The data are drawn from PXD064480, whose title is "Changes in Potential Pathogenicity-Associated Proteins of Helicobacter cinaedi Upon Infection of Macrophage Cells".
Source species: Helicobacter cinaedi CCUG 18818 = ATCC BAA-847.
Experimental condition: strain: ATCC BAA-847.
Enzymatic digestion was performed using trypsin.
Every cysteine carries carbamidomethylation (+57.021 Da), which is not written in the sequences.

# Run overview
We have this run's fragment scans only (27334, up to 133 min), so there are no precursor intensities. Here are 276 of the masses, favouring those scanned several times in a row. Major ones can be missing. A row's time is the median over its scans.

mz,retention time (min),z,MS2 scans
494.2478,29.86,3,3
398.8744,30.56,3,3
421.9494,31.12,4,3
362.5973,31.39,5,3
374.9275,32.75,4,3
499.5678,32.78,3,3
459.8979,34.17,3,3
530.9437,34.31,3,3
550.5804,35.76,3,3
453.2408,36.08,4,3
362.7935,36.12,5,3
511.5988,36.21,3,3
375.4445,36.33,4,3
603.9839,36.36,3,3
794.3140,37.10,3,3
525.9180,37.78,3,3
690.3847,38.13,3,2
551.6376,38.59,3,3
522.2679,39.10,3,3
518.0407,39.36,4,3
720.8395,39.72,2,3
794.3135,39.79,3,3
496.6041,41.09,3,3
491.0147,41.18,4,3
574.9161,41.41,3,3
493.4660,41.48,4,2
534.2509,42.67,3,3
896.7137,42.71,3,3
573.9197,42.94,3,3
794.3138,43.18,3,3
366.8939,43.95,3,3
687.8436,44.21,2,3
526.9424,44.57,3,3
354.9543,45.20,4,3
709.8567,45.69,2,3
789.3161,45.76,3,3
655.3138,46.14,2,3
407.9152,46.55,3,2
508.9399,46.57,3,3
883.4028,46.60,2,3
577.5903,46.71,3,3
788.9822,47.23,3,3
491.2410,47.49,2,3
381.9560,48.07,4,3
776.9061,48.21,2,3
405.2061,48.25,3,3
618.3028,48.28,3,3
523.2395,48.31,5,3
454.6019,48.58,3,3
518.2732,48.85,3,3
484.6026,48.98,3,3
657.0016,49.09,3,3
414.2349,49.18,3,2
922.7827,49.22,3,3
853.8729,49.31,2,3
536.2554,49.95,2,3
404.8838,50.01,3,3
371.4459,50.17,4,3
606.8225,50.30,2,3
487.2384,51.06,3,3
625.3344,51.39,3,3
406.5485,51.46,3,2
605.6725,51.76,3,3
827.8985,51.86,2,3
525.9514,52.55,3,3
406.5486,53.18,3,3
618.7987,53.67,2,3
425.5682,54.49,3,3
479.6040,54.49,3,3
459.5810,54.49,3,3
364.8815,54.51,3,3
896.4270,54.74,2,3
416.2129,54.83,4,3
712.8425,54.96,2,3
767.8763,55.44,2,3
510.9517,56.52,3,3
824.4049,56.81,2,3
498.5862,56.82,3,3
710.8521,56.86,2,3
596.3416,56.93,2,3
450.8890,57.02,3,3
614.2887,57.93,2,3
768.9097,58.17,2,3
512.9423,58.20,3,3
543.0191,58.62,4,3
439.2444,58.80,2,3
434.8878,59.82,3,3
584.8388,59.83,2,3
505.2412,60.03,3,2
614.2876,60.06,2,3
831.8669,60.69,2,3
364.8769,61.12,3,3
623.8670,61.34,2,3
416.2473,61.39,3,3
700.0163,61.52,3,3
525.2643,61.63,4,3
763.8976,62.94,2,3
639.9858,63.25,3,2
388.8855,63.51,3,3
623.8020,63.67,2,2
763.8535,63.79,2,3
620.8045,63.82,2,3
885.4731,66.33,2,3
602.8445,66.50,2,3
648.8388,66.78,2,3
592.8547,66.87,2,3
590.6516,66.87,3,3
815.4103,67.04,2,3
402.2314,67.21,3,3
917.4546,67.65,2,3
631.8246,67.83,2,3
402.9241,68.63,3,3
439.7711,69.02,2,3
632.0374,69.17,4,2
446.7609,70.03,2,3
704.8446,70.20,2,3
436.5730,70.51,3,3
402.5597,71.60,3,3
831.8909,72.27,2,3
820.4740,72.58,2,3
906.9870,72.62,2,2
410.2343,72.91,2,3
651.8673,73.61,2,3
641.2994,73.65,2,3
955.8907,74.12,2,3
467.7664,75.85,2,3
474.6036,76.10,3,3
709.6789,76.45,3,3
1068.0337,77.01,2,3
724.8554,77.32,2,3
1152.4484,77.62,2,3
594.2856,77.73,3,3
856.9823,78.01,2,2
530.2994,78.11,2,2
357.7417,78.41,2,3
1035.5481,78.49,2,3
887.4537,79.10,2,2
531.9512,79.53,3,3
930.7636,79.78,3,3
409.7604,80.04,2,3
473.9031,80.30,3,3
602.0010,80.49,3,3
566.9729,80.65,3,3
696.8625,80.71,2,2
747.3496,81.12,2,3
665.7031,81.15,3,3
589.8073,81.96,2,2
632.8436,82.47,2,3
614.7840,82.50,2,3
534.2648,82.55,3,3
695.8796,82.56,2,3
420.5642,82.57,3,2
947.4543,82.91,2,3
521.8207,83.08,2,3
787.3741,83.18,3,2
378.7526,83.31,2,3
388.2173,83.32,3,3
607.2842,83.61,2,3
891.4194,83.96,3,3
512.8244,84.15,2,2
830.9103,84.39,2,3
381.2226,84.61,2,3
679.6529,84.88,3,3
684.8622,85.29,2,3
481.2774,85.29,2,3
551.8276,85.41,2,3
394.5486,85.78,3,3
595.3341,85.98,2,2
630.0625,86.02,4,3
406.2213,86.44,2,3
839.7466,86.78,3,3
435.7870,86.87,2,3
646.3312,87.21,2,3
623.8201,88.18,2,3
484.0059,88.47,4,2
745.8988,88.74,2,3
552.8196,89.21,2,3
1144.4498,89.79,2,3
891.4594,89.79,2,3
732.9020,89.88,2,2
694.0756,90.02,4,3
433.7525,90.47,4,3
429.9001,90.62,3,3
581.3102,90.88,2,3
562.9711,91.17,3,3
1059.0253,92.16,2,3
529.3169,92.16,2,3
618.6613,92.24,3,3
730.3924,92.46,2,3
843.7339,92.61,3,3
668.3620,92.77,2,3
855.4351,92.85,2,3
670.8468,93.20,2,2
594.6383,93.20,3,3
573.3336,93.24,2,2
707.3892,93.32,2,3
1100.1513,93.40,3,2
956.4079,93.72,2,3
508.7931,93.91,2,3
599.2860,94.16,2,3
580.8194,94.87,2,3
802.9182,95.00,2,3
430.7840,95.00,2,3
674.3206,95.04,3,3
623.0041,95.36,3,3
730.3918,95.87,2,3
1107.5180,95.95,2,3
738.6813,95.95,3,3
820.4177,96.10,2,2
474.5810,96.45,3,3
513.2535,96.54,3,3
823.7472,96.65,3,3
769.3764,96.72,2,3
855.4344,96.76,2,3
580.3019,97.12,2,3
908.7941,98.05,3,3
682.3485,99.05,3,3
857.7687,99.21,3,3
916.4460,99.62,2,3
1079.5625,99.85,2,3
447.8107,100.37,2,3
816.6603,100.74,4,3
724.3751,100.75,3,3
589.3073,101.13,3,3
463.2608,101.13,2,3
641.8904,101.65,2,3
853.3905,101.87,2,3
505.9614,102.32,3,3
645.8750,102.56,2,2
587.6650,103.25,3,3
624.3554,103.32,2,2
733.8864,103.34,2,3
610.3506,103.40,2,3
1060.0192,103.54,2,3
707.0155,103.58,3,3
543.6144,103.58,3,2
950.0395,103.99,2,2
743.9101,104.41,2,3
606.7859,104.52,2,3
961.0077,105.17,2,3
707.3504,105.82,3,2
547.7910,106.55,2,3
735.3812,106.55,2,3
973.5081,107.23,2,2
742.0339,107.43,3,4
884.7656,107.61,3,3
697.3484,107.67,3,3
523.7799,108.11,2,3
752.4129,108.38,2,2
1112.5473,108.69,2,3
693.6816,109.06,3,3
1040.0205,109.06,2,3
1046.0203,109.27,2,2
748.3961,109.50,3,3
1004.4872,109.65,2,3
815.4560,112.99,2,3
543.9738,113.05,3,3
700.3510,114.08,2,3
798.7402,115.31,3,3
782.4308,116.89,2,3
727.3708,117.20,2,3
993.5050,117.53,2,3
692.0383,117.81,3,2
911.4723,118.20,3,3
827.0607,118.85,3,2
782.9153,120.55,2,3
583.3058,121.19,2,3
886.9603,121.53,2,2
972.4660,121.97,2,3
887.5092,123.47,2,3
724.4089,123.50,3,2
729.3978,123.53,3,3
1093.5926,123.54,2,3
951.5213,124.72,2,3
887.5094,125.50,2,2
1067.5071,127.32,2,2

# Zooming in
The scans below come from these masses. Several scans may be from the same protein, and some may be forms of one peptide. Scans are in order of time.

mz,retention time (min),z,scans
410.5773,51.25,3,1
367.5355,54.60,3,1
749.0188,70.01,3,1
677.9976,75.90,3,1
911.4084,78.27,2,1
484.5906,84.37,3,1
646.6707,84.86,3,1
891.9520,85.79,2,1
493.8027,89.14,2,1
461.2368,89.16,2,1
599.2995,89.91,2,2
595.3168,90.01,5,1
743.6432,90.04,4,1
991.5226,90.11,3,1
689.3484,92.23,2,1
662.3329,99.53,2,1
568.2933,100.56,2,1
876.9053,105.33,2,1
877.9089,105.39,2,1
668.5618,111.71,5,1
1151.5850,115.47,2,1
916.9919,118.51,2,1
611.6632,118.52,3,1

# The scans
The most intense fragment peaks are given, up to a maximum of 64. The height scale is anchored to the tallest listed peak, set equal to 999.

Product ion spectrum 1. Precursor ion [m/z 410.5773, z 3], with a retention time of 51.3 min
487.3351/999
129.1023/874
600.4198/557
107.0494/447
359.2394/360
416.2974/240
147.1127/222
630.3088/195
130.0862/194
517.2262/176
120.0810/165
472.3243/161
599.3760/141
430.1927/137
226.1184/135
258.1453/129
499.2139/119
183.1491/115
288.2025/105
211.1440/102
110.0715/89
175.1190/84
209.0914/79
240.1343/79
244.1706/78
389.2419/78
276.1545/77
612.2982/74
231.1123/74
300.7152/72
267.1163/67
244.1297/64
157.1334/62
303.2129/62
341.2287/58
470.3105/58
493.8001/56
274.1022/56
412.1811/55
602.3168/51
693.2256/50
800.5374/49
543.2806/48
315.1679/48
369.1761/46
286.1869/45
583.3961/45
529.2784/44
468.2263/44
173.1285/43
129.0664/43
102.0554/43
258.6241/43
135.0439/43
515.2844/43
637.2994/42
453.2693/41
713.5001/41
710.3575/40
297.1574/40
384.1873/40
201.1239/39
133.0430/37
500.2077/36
Best hit: DKADSLLALRK
Confidence: 99%
Source protein: D-lactate dehydrogenase (cytochrome) (HCBAA847_2221, A0AAI8MQB9)
Peak labels:
y1-H2O	129.10
y1-NH3	130.09
y1	147.11
int(SL-CO)	173.13
int(SL)	201.12
b2-H2O	226.12
b2	244.13
y4++	244.17
int(ADS)	274.10
y2-NH3	286.19
b3-H2O	297.16
y5++	300.72
y2	303.21
b3	315.17
int(ALR)	341.23
b4-H2O	412.18
y3	416.30
b4	430.19
y4-NH3	470.31
y4	487.34
y9++	493.80
b5-H2O	499.21
b5	517.23
y5-NH3	583.40
y5	600.42
a6	602.32
b6-H2O	612.30
b6	630.31
y6	713.50
y7	800.54

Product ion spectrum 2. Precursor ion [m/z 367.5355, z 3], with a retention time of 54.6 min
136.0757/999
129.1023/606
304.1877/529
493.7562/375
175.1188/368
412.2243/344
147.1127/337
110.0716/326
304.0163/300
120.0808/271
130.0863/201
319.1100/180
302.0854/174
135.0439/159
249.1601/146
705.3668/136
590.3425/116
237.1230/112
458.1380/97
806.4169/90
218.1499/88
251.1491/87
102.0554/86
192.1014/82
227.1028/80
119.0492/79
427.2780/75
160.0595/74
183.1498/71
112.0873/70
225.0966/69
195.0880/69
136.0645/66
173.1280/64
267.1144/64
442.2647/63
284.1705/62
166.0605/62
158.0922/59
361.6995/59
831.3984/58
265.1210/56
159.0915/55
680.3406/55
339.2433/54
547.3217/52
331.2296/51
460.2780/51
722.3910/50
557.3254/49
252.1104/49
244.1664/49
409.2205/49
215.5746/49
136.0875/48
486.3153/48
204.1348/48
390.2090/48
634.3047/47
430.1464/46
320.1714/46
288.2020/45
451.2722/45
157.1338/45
Best hit: IYTDYLRR at M+1
Confidence: 99%
Source protein: D-lactate dehydrogenase (cytochrome) (HCBAA847_2221, A0AAI8MQB9)
Peak labels:
immonium R-NH3	112.09
immonium Y	136.08
y1-NH3	158.09
y1	175.12
a2	249.16
y4++	304.19
y5++	361.70
y6++	412.22
y3-NH3	427.28
y7++	493.76
y4-NH3	590.34
y5-NH3	705.37
y5	722.39
y6-NH3	806.42

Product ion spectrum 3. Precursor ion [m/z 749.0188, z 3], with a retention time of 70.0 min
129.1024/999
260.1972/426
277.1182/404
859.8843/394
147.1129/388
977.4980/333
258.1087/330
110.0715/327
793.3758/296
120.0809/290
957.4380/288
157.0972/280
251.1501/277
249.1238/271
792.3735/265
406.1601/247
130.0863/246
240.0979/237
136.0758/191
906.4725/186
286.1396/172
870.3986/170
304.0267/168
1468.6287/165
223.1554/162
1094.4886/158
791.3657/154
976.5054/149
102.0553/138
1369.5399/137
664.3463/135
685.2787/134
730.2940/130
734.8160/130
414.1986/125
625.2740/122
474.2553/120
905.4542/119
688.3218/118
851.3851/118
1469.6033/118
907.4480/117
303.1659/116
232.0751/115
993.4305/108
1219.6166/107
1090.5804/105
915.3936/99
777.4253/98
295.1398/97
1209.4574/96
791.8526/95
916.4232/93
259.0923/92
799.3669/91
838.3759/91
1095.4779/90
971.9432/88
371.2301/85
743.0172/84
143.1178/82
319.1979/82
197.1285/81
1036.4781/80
Best hit: GVEQIHIVCDHSACSYELK
Confidence: 99%
Source protein: D-lactate dehydrogenase (cytochrome) (HCBAA847_2221, A0AAI8MQB9)
Peak labels:
immonium E	102.06
immonium H	110.07
a2	129.10
y1-NH3	130.09
immonium Y	136.08
y1	147.11
b2	157.10
int(IH-CO)	223.16
int(AC)	232.08
int(EQ-H2O)	240.10
int(IH)	251.15
int(EQ)	258.11
y2	260.20
b3	286.14
y3-H2O	371.23
b4	414.20
b6	664.35
y11++	685.28
b12++	688.32
y12++	734.82
prec-H2O+++	743.02
b7	777.43
y13++	791.37
y6	799.37
b15-H2O++	838.38
y14-NH3++	851.39
y14++	859.88
y7	870.40
y15++	916.42
y8	957.44
y16-NH3++	971.94
b17++	993.43
y17-NH3++	1036.48
y9	1094.49
y11	1369.54
y12	1468.63

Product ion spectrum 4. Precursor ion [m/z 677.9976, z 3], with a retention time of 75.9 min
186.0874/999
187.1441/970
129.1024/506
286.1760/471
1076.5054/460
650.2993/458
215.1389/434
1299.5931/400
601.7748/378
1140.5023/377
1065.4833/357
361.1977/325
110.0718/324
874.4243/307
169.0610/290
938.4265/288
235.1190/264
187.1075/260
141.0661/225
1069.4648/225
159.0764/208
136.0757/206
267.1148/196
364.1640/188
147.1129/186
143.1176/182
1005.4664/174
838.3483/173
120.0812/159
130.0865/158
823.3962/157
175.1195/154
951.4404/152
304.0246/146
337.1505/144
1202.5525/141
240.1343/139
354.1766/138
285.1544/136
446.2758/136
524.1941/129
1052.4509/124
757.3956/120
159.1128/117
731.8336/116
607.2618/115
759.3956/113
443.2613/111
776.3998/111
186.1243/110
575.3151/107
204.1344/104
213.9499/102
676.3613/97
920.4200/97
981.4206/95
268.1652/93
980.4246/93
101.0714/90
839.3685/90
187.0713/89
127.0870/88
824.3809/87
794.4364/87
Best hit: ANVSVVYPHNLSNLCCGK
Confidence: 99%
Source protein: D-lactate dehydrogenase (cytochrome) (HCBAA847_2221, A0AAI8MQB9)
Peak labels:
immonium H	110.07
y1-H2O	129.10
y1-NH3	130.09
immonium Y	136.08
y1	147.11
b2-NH3	169.06
b2	186.09
y2-H2O	186.12
y2-NH3	187.11
y2	204.13
b3	285.15
b4-H2O	354.18
y3	364.16
y4	524.19
y10++	601.77
y11++	650.30
y12++	731.83
y7	838.35
y15++	874.42
y8	951.44
y9	1065.48
y10	1202.55
y11	1299.59
Probably co-isolated: TIAMDM[+15.9949]TEGLTR, 2+, precursor 677.82. Ions: y1 175.12, b2 215.14, b3 286.18, y4 446.28, y5 575.32, y6 676.36, y7 823.40, y8 938.43, y9 1069.46, y10 1140.50

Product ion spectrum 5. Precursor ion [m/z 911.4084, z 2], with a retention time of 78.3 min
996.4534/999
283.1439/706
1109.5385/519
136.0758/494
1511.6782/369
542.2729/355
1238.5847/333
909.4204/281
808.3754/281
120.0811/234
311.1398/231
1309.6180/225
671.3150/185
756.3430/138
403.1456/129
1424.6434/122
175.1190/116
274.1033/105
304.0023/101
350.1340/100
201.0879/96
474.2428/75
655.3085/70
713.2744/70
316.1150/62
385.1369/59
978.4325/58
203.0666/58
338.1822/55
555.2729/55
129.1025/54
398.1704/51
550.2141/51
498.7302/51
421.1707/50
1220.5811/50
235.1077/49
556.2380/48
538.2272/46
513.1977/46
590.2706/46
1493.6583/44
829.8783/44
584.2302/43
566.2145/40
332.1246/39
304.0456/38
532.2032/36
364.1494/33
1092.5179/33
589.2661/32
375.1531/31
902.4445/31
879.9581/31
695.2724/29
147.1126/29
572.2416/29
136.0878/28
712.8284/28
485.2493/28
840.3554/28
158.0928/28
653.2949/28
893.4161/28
Best hit: YFSDAEISTHEGFYR
Confidence: 99%
Source protein: AMIN domain-containing protein (HCBAA847_0257, A0AAI8MM80)
Peak labels:
immonium F	120.08
immonium Y	136.08
y1-NH3	158.09
y1	175.12
int(AE)	201.09
int(SD)	203.07
int(FS)	235.11
int(SDA)	274.10
a2	283.14
b2	311.14
int(DAE)	316.12
int(FSD-H2O)	332.12
y2	338.18
int(FSD)	350.13
b3	398.17
int(SDAE)	403.15
int(FSDA)	421.17
y3	485.25
y8++	498.73
b4	513.20
y4	542.27
y9++	555.27
a5	556.24
b5	584.23
y11++	655.31
y5	671.32
b6-H2O	695.27
y12++	712.83
b6	713.27
y13++	756.34
y6	808.38
y14++	829.88
y7	909.42
y8	996.45
y9-NH3	1092.52
y9	1109.54
y10-H2O	1220.58
y10	1238.58
y11	1309.62
y12	1424.64
y13-H2O	1493.66
y13	1511.68

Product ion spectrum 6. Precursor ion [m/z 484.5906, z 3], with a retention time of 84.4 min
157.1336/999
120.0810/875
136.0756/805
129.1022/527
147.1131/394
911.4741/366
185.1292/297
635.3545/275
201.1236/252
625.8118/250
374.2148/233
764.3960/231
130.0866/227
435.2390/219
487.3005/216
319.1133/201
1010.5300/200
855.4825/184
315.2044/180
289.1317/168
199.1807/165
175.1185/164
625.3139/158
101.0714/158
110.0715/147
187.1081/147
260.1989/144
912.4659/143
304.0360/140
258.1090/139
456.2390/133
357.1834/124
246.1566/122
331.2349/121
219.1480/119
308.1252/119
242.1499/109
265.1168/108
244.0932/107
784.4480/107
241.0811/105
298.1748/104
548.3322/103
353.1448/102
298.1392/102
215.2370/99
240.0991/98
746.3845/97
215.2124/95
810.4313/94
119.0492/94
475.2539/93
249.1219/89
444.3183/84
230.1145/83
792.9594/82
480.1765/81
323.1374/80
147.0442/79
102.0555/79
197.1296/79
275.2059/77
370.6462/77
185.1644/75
Best hit: ALQEVFESLCKK
Confidence: 99%
Source protein: D-lactate dehydrogenase (cytochrome) (HCBAA847_2221, A0AAI8MQB9)
Peak labels:
immonium Q	101.07
immonium E	102.06
immonium F	120.08
y1-H2O	129.10
y1-NH3	130.09
y1	147.11
a2	157.13
b2	185.13
int(SL)	201.12
int(QE-CO)	230.11
int(QE-H2O)	240.10
int(LQ)	242.15
int(QE)	258.11
y2	275.21
int(CK)	289.13
y3	435.24
y7++	456.24
y4	548.33
y10-H2O++	625.31
y10-NH3++	625.81
y5	635.35
y6-H2O	746.38
y6	764.40
y7	911.47
y8	1010.53

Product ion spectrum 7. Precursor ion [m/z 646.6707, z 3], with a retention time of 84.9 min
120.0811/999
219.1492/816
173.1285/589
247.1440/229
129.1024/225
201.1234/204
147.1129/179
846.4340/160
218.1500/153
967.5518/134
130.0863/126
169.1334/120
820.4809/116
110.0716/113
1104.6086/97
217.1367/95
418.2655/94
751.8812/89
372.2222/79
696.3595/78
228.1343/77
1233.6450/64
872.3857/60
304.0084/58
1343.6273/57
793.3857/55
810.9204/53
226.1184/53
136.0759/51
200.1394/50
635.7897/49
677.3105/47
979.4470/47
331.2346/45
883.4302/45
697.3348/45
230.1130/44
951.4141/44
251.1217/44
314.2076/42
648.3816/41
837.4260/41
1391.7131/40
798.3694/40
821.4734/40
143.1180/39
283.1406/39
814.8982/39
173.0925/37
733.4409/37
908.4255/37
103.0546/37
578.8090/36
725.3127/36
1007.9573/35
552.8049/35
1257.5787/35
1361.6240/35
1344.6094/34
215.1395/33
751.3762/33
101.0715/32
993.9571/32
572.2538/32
Best hit: FVATQSAEHFSTTLSLAK
Confidence: 99%
Source protein: D-lactate dehydrogenase (cytochrome) (HCBAA847_2221, A0AAI8MQB9)
Peak labels:
immonium Q	101.07
immonium H	110.07
immonium F	120.08
y1-H2O	129.10
y1-NH3	130.09
y1	147.11
int(AT)	173.09
y2-H2O	200.14
y2-NH3	201.12
int(TL)	215.14
y2	218.15
a2	219.15
int(TQ)	230.11
b2	247.14
y3-NH3	314.21
y3	331.23
y4	418.27
y10++	552.80
y13++	696.36
y7	733.44
y14-H2O++	751.38
y15++	810.92
y8	820.48
y16-H2O++	837.43
y16++	846.43
y9	967.55
y10	1104.61
y11	1233.65
y13	1391.71

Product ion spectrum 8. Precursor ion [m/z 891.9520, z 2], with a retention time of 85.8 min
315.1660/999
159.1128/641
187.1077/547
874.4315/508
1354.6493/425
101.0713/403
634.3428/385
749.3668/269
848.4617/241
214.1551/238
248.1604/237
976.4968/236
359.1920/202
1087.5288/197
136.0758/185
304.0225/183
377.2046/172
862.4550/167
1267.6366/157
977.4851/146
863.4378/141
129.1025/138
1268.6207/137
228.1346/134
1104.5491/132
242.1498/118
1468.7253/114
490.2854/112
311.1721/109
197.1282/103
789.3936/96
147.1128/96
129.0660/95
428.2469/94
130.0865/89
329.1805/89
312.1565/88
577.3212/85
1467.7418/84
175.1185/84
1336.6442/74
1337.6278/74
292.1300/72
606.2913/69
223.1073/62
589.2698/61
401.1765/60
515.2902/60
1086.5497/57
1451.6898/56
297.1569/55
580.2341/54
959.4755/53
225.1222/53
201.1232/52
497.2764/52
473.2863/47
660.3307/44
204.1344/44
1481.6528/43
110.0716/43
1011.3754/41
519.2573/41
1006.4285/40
Best hit: SVQISYQNLDGSIETK at M+1
Confidence: 99%
Source protein: AMIN domain-containing protein (HCBAA847_0257, A0AAI8MM80)
Peak labels:
immonium Q	101.07
y1-H2O	129.10
y1-NH3	130.09
immonium Y	136.08
y1	147.11
a2	159.11
b2	187.11
int(IS)	201.12
int(QI-CO)	214.16
int(VQ)	228.13
int(QI)	242.15
y2	248.16
int(YQ)	292.13
b3-H2O	297.16
int(QIS-H2O)	311.17
b3	315.17
int(QIS)	329.18
y3-H2O	359.19
y3	377.20
b4	428.25
y4	490.29
b5-H2O	497.28
b5	515.29
int(YQNL)	519.26
y5	577.32
y6	634.34
b6-H2O	660.33
y7	749.37
y14-H2O++	789.39
y8	862.46
y9-NH3	959.48
y9	976.50
y10-H2O	1086.55
y10-NH3	1087.53
y10	1104.55
y11	1267.64
y12-H2O	1336.64
y12-NH3	1337.63
y12	1354.65
y13	1467.74

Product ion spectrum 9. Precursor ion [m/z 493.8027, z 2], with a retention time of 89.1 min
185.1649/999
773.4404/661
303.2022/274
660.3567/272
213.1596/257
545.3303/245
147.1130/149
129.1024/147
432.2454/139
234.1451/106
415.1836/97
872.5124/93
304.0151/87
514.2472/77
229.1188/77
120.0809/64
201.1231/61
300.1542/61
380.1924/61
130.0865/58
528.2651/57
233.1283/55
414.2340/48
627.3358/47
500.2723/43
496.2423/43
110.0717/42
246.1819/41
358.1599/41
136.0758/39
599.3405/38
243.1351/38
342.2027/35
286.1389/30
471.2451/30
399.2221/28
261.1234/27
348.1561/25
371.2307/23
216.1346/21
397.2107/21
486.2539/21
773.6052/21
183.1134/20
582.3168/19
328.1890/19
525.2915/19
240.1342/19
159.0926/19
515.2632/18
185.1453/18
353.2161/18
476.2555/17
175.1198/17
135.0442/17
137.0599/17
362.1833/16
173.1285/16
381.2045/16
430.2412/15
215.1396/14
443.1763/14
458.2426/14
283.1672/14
Best hit: LVLDIEGVK at M+1
Confidence: 99%
Source protein: AMIN domain-containing protein (HCBAA847_0257, A0AAI8MM80)
Peak labels:
y1-H2O	129.10
y1-NH3	130.09
y1	147.11
a2	185.16
int(LD-CO)	201.12
b2	213.16
int(IE-CO)	215.14
int(LD)	229.12
int(IE)	243.14
y2	246.18
int(EGV)	286.14
int(IEG)	300.15
y3	303.20
int(VLD)	328.19
int(LDI)	342.20
int(DIE)	358.16
int(IEGV)	399.22
y4-H2O	414.23
int(DIEG)	415.18
y4	432.25
int(LDIE)	471.25
y5	545.33
y6	660.36
y7	773.44
y8	872.51

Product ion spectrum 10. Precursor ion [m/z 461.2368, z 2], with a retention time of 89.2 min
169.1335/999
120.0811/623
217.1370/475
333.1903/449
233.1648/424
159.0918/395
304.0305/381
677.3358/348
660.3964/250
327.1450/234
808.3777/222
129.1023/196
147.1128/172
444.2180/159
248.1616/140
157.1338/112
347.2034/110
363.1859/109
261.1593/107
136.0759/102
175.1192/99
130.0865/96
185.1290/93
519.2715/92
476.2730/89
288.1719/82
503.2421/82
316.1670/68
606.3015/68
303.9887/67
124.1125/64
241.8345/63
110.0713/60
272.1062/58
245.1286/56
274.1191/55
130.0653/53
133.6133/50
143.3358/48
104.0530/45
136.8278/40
Best hit: LMASWWK
Confidence: 99%
Source protein: D-lactate dehydrogenase (cytochrome) (HCBAA847_2221, A0AAI8MQB9)
Peak labels:
immonium M	104.05
y1-H2O	129.10
y1-NH3	130.09
y1	147.11
immonium W	159.09
a2	217.14
b2	245.13
a3	288.17
b3	316.17
y2	333.19
y3	519.27
y4	606.30
y5	677.34
y6	808.38

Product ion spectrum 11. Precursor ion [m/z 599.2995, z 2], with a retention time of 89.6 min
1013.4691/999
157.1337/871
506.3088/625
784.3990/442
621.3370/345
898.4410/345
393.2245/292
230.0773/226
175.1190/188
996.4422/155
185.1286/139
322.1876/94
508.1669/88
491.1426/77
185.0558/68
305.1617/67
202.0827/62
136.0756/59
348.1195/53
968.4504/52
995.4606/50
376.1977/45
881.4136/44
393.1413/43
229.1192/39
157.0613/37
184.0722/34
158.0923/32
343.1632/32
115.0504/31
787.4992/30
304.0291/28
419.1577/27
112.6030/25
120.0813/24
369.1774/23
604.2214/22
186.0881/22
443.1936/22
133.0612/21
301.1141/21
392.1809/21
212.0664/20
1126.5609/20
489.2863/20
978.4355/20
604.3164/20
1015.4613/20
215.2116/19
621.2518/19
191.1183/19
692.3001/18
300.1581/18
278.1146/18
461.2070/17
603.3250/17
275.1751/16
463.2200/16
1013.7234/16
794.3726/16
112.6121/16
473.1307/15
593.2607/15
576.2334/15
Best hit: not identified

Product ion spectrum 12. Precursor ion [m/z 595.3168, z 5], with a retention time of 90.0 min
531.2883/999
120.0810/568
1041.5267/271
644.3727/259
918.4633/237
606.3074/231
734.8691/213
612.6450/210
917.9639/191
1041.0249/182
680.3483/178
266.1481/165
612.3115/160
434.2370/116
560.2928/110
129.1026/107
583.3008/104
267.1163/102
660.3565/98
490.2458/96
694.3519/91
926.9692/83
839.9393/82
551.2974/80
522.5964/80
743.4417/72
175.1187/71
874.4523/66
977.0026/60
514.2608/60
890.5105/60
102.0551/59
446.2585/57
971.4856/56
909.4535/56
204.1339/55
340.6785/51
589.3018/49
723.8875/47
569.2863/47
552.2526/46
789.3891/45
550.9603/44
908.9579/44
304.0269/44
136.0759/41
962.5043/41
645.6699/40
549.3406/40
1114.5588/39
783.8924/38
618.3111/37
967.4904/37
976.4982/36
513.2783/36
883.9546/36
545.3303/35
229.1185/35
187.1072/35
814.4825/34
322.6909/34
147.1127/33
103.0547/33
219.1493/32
Best hit: REEHKPPTLHQDPLSSVEFVLPSTAR at M+2
Confidence: 99%
Source protein: AMIN domain-containing protein (HCBAA847_0257, A0AAI8MM80)
Peak labels:
immonium E	102.06
immonium F	120.08
y1	175.12
int(SV)	187.11
int(VE)	229.12
y5++	266.15
y6++	322.69
b5++	340.68
y4	434.24
b12+++	490.25
y5-H2O	513.28
y5-NH3	514.26
b13+++	522.60
y5	531.29
y10-NH3++	551.30
b4	552.25
b14+++	560.29
b15+++	589.30
b16+++	618.31
y6	644.37
b5	680.35
b18+++	694.35
b12++	734.87
y7	743.44
b14++	839.94
b7	874.45
y8	890.51
b16-H2O++	917.96
b16-NH3++	918.46
b16++	926.97
b17-H2O++	967.49
b17++	976.50
b17++ isotope	977.00
b18++	1041.02
b18++ isotope	1041.53
b19++	1114.56

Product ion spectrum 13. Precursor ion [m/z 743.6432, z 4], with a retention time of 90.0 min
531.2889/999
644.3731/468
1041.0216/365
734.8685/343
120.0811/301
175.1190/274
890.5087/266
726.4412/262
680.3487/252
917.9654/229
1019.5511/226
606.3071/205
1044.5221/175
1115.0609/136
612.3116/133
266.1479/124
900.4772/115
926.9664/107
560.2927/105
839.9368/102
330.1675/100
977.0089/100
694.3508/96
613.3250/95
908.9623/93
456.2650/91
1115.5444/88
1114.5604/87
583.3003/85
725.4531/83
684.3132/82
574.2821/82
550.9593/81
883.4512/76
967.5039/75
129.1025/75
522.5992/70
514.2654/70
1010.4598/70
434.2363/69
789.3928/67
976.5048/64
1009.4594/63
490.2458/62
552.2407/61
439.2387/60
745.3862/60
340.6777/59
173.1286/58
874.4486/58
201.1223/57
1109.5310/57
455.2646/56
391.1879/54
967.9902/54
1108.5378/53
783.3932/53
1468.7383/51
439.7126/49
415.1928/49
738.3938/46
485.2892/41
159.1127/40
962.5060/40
Best hit: REEHKPPTLHQDPLSSVEFVLPSTAR at M+1
Confidence: 99%
Source protein: AMIN domain-containing protein (HCBAA847_0257, A0AAI8MM80)
Peak labels:
immonium F	120.08
int(LS-CO)	173.13
y1	175.12
int(LS)	201.12
y5++	266.15
b5++	340.68
b3	415.19
y4	434.24
b12+++	490.25
y5-NH3	514.27
b13+++	522.60
y5	531.29
b14+++	560.29
b10++	613.33
y6	644.37
b5	680.35
b18+++	694.35
b12++	734.87
b13++	783.39
b14++	839.94
b7	874.45
b15++	883.45
y8	890.51
b16-H2O++	917.97
b16++	926.97
b17-H2O++	967.50
b17-NH3++	967.99
b17++	976.50
b17++ isotope	977.01
y9	1019.55
b18++	1041.02
b19++	1114.56
b19++ isotope	1115.06
b12	1468.74

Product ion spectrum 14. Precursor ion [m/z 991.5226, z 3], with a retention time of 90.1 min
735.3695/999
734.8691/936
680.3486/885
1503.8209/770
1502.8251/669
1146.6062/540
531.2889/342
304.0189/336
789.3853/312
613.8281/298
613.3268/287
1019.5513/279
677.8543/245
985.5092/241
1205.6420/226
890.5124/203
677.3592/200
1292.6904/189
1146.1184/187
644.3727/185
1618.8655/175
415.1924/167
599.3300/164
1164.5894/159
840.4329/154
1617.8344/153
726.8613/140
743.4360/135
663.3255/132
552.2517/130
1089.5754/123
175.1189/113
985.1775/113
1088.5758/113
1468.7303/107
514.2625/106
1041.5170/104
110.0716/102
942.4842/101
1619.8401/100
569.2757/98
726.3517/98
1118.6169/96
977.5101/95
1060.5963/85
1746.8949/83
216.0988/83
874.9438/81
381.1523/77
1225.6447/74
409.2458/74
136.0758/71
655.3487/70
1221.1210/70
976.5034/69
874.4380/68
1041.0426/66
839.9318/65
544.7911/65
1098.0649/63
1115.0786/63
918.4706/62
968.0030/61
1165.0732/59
Best hit: REEHKPPTLHQDPLSSVEFVLPSTAR at M+2
Confidence: 95%
Source protein: AMIN domain-containing protein (HCBAA847_0257, A0AAI8MM80)
Peak labels:
immonium H	110.07
y1	175.12
int(HQD)	381.15
int(PPTL)	409.25
b3	415.19
y5-NH3	514.26
y5	531.29
b9++	544.79
b4	552.25
b10++	613.33
b10++ isotope	613.83
y6	644.37
b5-NH3	663.33
b11++	677.36
b5	680.35
b12-NH3++	726.35
b12++	734.87
b12++ isotope	735.37
y7	743.44
b14++	839.93
b14++ isotope	840.43
b7	874.44
b15-NH3++	874.94
y8	890.51
b16-NH3++	918.47
b17-NH3++	968.00
b17++	976.50
prec-NH3+++	985.18
prec-NH3+++ isotope	985.51
y9	1019.55
b18++	1041.04
a9	1060.60
b9	1088.58
b9 isotope	1089.58
y10	1118.62
y21++	1146.12
y11	1205.64
b10	1225.64
y12	1292.69
b12	1468.73
y14	1502.83
y14 isotope	1503.82
y15	1617.83

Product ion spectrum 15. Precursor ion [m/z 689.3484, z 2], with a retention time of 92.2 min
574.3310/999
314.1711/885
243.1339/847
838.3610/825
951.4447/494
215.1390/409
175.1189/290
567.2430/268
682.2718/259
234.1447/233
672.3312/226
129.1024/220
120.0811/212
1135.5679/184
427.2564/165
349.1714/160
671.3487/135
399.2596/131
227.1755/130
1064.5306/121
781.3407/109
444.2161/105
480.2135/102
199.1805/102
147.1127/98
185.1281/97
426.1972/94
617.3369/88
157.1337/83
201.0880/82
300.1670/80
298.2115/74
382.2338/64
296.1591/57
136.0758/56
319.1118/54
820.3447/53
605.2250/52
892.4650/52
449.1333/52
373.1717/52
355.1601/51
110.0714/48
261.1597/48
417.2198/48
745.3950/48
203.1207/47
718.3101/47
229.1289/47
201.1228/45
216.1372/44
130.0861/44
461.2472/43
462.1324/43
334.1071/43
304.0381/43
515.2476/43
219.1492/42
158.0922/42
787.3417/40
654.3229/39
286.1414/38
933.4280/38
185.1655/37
Best hit: LEALLGVDSMDSK
Confidence: 99%
Source protein: D-lactate dehydrogenase (cytochrome) (HCBAA847_2221, A0AAI8MQB9)
Peak labels:
y1-H2O	129.10
y1-NH3	130.09
y1	147.11
int(AL-CO)	157.13
int(AL)	185.13
int(LL-CO)	199.18
int(EA)	201.09
a2	215.14
y2-H2O	216.14
int(LL)	227.18
y2	234.14
b2	243.13
b3-H2O	296.16
int(ALL)	298.21
b3	314.17
int(DSM)	334.11
y3	349.17
a4	399.26
b4	427.26
int(DSMD)	449.13
y4	480.21
y5	567.24
y6	682.27
y7	781.34
y8-H2O	820.34
y8	838.36
y9-H2O	933.43
y9	951.44
y10	1064.53
y11	1135.57

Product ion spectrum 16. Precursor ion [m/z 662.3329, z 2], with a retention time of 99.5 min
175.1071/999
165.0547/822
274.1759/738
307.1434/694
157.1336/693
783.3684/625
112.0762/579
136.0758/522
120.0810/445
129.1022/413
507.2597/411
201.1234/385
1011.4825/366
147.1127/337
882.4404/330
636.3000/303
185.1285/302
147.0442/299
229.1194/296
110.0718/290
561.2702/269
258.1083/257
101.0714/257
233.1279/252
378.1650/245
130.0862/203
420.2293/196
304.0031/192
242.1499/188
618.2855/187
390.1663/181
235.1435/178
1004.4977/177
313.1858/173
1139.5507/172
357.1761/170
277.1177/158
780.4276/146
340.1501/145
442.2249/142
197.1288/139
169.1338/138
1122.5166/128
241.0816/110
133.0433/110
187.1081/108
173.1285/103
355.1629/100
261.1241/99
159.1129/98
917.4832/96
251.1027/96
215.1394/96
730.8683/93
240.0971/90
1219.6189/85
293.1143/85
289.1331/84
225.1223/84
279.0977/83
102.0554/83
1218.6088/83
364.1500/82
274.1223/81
Compared with scan 6, the neutral mass is about 128.10 Da lighter. The peaks in common include that scan's b2 and y1. Shifted by that mass: scan 6's y3 to 307.14 (y2 here), y4 to 420.23 (y3 here), y5 to 507.26 (y4 here), y6 to 636.30 (y5 here), y7 to 783.37 (y6 here).
Best hit: ALQEVFESLCK
Confidence: 99%
Source protein: D-lactate dehydrogenase (cytochrome) (HCBAA847_2221, A0AAI8MQB9)
Peak labels:
immonium Q	101.07
immonium E	102.06
immonium F	120.08
y1-H2O	129.10
y1-NH3	130.09
immonium C(cam)	133.04
y1	147.11
a2	157.13
b2	185.13
y2-H2O	289.13
y2	307.14
b3	313.19
int(QEV)	357.18
int(FES)	364.15
y3	420.23
b4	442.22
y4	507.26
y9-H2O++	561.27
y5-H2O	618.29
y5	636.30
y6	783.37
y7	882.44
y8	1011.48
y9-NH3	1122.52
y9	1139.55

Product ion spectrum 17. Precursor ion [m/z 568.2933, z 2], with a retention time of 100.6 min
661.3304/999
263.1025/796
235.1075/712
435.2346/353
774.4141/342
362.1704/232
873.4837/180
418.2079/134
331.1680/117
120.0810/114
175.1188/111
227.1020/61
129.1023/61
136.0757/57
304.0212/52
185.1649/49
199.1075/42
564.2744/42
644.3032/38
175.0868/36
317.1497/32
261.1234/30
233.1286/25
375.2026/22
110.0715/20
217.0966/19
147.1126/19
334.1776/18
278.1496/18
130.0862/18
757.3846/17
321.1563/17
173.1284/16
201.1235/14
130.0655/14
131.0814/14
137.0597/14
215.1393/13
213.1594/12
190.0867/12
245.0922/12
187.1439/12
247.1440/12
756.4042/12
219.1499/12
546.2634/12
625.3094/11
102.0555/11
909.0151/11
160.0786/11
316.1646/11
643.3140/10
Best hit: DFVLPEPYR
Confidence: 99%
Source protein: AMIN domain-containing protein (HCBAA847_0257, A0AAI8MM80)
Peak labels:
immonium E	102.06
immonium F	120.08
immonium Y	136.08
y1	175.12
int(VL-CO)	185.16
int(PE-CO)	199.11
int(VL)	213.16
int(FV-CO)	219.15
int(PE)	227.10
int(PY-CO)	233.13
a2	235.11
b2-H2O	245.09
int(FV)	247.14
int(PY)	261.12
b2	263.10
y2-NH3	321.16
y5++	331.17
a3	334.18
b3	362.17
y3-NH3	418.21
y3	435.23
y4-H2O	546.26
y4	564.27
y5-H2O	643.31
y5-NH3	644.30
y5	661.33
y6-H2O	756.40
y6-NH3	757.38
y6	774.41
y7	873.48

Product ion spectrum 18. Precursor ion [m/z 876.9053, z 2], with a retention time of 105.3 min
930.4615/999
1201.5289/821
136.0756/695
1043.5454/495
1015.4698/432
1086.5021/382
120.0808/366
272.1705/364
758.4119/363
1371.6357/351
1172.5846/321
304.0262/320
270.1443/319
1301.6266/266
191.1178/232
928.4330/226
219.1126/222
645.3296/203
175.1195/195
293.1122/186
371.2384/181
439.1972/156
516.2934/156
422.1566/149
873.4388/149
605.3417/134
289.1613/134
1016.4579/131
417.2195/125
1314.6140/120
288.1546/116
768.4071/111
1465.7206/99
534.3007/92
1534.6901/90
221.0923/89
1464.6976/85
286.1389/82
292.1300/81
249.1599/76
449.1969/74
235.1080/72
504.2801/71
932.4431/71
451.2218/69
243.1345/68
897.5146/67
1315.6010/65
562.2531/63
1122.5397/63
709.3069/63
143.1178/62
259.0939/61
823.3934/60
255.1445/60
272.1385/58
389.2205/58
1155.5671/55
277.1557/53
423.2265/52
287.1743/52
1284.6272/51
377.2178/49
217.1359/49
Best hit: FAYGIDASCYAYVPR
Confidence: 99%
Source protein: D-lactate dehydrogenase (cytochrome) (HCBAA847_2221, A0AAI8MQB9)
Peak labels:
immonium F	120.08
immonium Y	136.08
y1	175.12
a2	191.12
b2	219.11
int(YG)	221.09
int(AY)	235.11
y2-NH3	255.14
y2	272.17
int(GID)	286.14
int(AYG)	292.13
y3	371.24
b4	439.20
y4-H2O	516.29
y4	534.30
y5	605.34
y6	768.41
y7	928.43
y8	1015.47
y9	1086.50
y10	1201.53
y11	1314.61
y12	1371.64
y13	1534.69
Probably co-isolated: SSLYEEIGDIEVQGGR, 2+, precursor 876.43. Ions: b3 288.15, y3 289.16, y4 417.22, b4 451.22, y6 645.33, b6 709.31, y7 758.41, y8 873.44, y9 930.46, y10 1043.55, y11 1172.58, y12 1301.63, y13 1464.70

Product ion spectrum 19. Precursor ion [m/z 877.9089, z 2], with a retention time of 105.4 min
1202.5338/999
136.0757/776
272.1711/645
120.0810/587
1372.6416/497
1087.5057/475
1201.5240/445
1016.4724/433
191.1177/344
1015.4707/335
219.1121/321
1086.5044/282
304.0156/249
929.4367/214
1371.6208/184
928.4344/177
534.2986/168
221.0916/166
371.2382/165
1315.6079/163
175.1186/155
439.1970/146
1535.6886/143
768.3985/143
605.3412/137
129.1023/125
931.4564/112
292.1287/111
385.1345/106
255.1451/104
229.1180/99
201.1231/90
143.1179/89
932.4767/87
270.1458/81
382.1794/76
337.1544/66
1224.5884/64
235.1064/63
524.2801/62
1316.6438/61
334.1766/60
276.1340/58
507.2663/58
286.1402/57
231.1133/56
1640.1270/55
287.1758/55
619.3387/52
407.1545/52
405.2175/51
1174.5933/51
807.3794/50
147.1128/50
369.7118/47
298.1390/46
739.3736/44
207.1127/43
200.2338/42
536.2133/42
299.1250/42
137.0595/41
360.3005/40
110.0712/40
Best hit: FAYGIDASCYAYVPR at M+2
Confidence: 99%
Source protein: D-lactate dehydrogenase (cytochrome) (HCBAA847_2221, A0AAI8MQB9)
Peak labels:
immonium F	120.08
immonium Y	136.08
y1	175.12
a2	191.12
int(ID-CO)	201.12
int(AY-CO)	207.11
b2	219.11
int(YG)	221.09
int(ID)	229.12
int(AY)	235.11
y2-NH3	255.15
y2	272.17
int(GID)	286.14
int(AYG)	292.13
int(YGI)	334.18
y3	371.24
b3	382.18
b4	439.20
y4	534.30
y5	605.34
y6	768.40
b8-H2O	807.38
y7	928.43
y7 isotope	929.44
y8	1015.47
y8 isotope	1016.47
y9	1086.50
y9 isotope	1087.51
y10	1201.52
y10 isotope	1202.53
y12	1371.62

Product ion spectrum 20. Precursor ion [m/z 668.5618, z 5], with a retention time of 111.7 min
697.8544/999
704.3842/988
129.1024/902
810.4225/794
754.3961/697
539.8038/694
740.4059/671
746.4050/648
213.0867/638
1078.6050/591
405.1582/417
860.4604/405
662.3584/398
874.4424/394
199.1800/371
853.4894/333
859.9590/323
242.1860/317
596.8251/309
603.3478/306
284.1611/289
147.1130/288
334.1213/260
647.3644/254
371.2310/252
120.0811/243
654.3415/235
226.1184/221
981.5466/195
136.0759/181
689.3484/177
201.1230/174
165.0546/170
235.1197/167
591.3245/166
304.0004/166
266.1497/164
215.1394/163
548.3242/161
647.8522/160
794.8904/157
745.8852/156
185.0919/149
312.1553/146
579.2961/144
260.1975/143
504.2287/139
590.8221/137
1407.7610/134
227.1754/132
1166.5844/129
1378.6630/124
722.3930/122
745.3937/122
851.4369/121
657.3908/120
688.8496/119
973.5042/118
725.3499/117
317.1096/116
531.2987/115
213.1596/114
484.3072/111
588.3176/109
Best hit: IKEIFDPHSLINPDVIISDNPQIHTQNLK
Confidence: 99%
Source protein: D-lactate dehydrogenase (cytochrome) (HCBAA847_2221, A0AAI8MQB9)
Peak labels:
immonium F	120.08
y1-H2O	129.10
y1	147.11
int(DP-CO)	185.09
int(LI-CO)	199.18
int(SL)	201.12
int(DP)	213.09
int(VI)	213.16
int(PQ)	226.12
int(LI)	227.18
int(PH)	235.12
b2	242.19
y2	260.20
int(PDV)	312.16
int(SDN)	317.11
b3	371.23
y9++	539.80
y10-NH3++	588.32
b10++	590.82
b10++ isotope	591.32
y10++	596.83
y5	603.35
b11++	647.36
y11++	654.34
int(PHSLIN)	662.36
y12-H2O++	688.85
y12-H2O++ isotope	689.35
y12++	697.85
b12++	704.38
y6-H2O	722.39
y6	740.41
y13-H2O++	745.39
y13-NH3++	745.89
b6	746.41
y13++	754.40
b14++	810.42
y7	853.49
b15++	859.96
b15++ isotope	860.46
y8	981.55
y9	1078.61
b12	1407.76

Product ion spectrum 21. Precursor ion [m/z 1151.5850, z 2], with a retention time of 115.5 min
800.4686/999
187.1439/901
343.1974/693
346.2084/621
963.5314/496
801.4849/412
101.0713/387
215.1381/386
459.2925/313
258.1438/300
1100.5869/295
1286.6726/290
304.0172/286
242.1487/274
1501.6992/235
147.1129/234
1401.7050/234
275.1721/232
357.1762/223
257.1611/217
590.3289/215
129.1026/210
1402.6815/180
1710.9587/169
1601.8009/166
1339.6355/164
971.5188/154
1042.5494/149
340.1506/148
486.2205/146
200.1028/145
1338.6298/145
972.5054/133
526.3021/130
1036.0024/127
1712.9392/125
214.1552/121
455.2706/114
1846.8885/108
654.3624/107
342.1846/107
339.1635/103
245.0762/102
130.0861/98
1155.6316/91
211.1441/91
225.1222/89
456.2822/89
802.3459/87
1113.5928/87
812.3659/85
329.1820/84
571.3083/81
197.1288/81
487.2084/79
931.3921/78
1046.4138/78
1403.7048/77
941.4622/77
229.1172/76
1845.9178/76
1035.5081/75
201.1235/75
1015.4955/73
Best hit: TIQLDESIDWHYPLMIAQK at M+1
Confidence: 99%
Source protein: AMIN domain-containing protein (HCBAA847_0257, A0AAI8MM80)
Peak labels:
immonium Q	101.07
y1-H2O	129.10
y1-NH3	130.09
y1	147.11
a2	187.14
b2-H2O	197.13
int(AQ)	200.10
int(SI)	201.12
int(PL)	211.14
int(IQ-CO)	214.16
b2	215.14
int(LD)	229.12
int(IQ)	242.15
int(DE)	245.08
y2-H2O	257.16
y2-NH3	258.14
y2	275.17
y3-NH3	329.18
int(PLM)	342.18
b3	343.20
y3	346.21
int(QLD)	357.18
int(PLMI)	455.27
b4	456.28
y4	459.29
int(QLDE)	486.22
int(WHY)	487.21
int(PLMIA)	526.30
b5	571.31
y5	590.33
int(PLMIAQ)	654.36
y7	800.47
y8	963.53
b9	1015.50
y17-NH3++	1035.51
y17-NH3++ isotope	1036.00
y9	1100.59
y10	1286.67
b11	1338.63
b11 isotope	1339.64
y11	1401.71
b12	1501.70
y13	1601.80

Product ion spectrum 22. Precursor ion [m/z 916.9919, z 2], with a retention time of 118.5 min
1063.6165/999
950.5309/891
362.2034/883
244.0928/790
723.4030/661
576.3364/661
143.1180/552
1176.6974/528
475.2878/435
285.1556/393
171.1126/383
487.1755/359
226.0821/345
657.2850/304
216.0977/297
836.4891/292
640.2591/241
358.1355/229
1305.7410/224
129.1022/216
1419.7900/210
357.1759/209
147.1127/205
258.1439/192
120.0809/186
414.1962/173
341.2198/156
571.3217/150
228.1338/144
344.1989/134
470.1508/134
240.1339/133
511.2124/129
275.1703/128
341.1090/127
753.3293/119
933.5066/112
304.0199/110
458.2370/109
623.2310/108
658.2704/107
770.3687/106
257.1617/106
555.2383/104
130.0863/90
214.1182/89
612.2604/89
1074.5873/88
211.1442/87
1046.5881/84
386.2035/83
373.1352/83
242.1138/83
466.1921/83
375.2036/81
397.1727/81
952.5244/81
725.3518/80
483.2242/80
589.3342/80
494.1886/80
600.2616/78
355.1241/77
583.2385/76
Best hit: AVNENEIINLFTLSQK
Confidence: 99%
Source protein: D-lactate dehydrogenase (cytochrome) (HCBAA847_2221, A0AAI8MQB9)
Peak labels:
immonium F	120.08
y1-H2O	129.10
y1-NH3	130.09
a2	143.12
y1	147.11
b2	171.11
int(VN)	214.12
int(SQ)	216.10
int(NE-H2O)	226.08
int(IN)	228.13
int(NE)	244.09
a3	257.16
y2-NH3	258.14
y2	275.17
b3	285.16
int(IIN)	341.22
int(ENE-H2O)	355.12
int(NEI)	357.18
int(NEN)	358.14
y3	362.20
int(ENE)	373.14
int(NLF)	375.20
a4	386.20
b4-NH3	397.17
b4	414.20
y4	475.29
int(NENE)	487.18
b5-NH3	511.21
y5	576.34
b6-NH3	640.26
b6	657.29
y6	723.40
b7	770.37
y7	836.49
y8-NH3	933.51
y8	950.53
y9-NH3	1046.59
y9	1063.62
y10	1176.70
y11	1305.74
y12	1419.79

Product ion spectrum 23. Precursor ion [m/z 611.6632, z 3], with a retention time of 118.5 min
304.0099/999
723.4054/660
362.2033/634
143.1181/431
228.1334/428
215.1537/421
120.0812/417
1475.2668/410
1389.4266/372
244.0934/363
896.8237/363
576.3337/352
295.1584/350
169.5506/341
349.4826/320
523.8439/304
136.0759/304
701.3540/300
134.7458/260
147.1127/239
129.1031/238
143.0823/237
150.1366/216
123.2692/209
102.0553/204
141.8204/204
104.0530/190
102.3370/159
The same neutral mass as scan 22, at another charge and at about the same time. Shared peaks include scan 22's y1, y3, y5 and y6.
Best hit: AVNENEIINLFTLSQK
Confidence: 90%
Source protein: D-lactate dehydrogenase (cytochrome) (HCBAA847_2221, A0AAI8MQB9)
Peak labels:
immonium E	102.06
immonium F	120.08
y1-H2O	129.10
a2	143.12
y1	147.11
y3	362.20
y5	576.33
y6	723.41

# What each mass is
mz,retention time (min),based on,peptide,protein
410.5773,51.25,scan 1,DKADSLLALRK,D-lactate dehydrogenase (cytochrome) (A0AAI8MQB9)
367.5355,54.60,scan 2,IYTDYLRR at M+1,D-lactate dehydrogenase (cytochrome) (A0AAI8MQB9)
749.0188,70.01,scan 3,GVEQIHIVCDHSACSYELK,D-lactate dehydrogenase (cytochrome) (A0AAI8MQB9)
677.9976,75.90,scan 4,ANVSVVYPHNLSNLCCGK,D-lactate dehydrogenase (cytochrome) (A0AAI8MQB9)
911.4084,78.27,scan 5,YFSDAEISTHEGFYR,AMIN domain-containing protein (A0AAI8MM80)
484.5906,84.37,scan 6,ALQEVFESLCKK,D-lactate dehydrogenase (cytochrome) (A0AAI8MQB9)
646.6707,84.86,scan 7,FVATQSAEHFSTTLSLAK,D-lactate dehydrogenase (cytochrome) (A0AAI8MQB9)
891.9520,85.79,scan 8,SVQISYQNLDGSIETK at M+1,AMIN domain-containing protein (A0AAI8MM80)
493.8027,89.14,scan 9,LVLDIEGVK at M+1,AMIN domain-containing protein (A0AAI8MM80)
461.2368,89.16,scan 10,LMASWWK,D-lactate dehydrogenase (cytochrome) (A0AAI8MQB9)
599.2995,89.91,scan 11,unknown,-
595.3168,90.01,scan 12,REEHKPPTLHQDPLSSVEFVLPSTAR at M+2,AMIN domain-containing protein (A0AAI8MM80)
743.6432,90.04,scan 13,REEHKPPTLHQDPLSSVEFVLPSTAR at M+1,AMIN domain-containing protein (A0AAI8MM80)
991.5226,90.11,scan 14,REEHKPPTLHQDPLSSVEFVLPSTAR at M+2,AMIN domain-containing protein (A0AAI8MM80)
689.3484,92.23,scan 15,LEALLGVDSMDSK,D-lactate dehydrogenase (cytochrome) (A0AAI8MQB9)
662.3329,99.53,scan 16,ALQEVFESLCK,D-lactate dehydrogenase (cytochrome) (A0AAI8MQB9)
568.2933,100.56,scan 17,DFVLPEPYR,AMIN domain-containing protein (A0AAI8MM80)
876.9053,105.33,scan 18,FAYGIDASCYAYVPR,D-lactate dehydrogenase (cytochrome) (A0AAI8MQB9)
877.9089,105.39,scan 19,FAYGIDASCYAYVPR at M+2,D-lactate dehydrogenase (cytochrome) (A0AAI8MQB9)
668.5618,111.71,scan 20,IKEIFDPHSLINPDVIISDNPQIHTQNLK,D-lactate dehydrogenase (cytochrome) (A0AAI8MQB9)
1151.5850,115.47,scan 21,TIQLDESIDWHYPLMIAQK at M+1,AMIN domain-containing protein (A0AAI8MM80)
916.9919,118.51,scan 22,AVNENEIINLFTLSQK,D-lactate dehydrogenase (cytochrome) (A0AAI8MQB9)
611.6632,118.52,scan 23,AVNENEIINLFTLSQK,D-lactate dehydrogenase (cytochrome) (A0AAI8MQB9)

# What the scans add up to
- Scans 1, 2, 3, 4, 6, 7, 10, 15, 16, 18, 19, 20, 22 and 23: 12 peptides of D-lactate dehydrogenase (cytochrome) (HCBAA847_2221, A0AAI8MQB9). These scans cover residues 23-45, 50-65, 199-209, 377-383, 507-535, 579-591, 713-730, 811-840 and 871-889 of its 1070 residues.
- Scans 5, 8, 9, 12, 13, 14, 17 and 21: 6 peptides of AMIN domain-containing protein (HCBAA847_0257, A0AAI8MM80). These scans cover residues 34-59, 63-97, 134-151 and 164-178 of its 203 residues.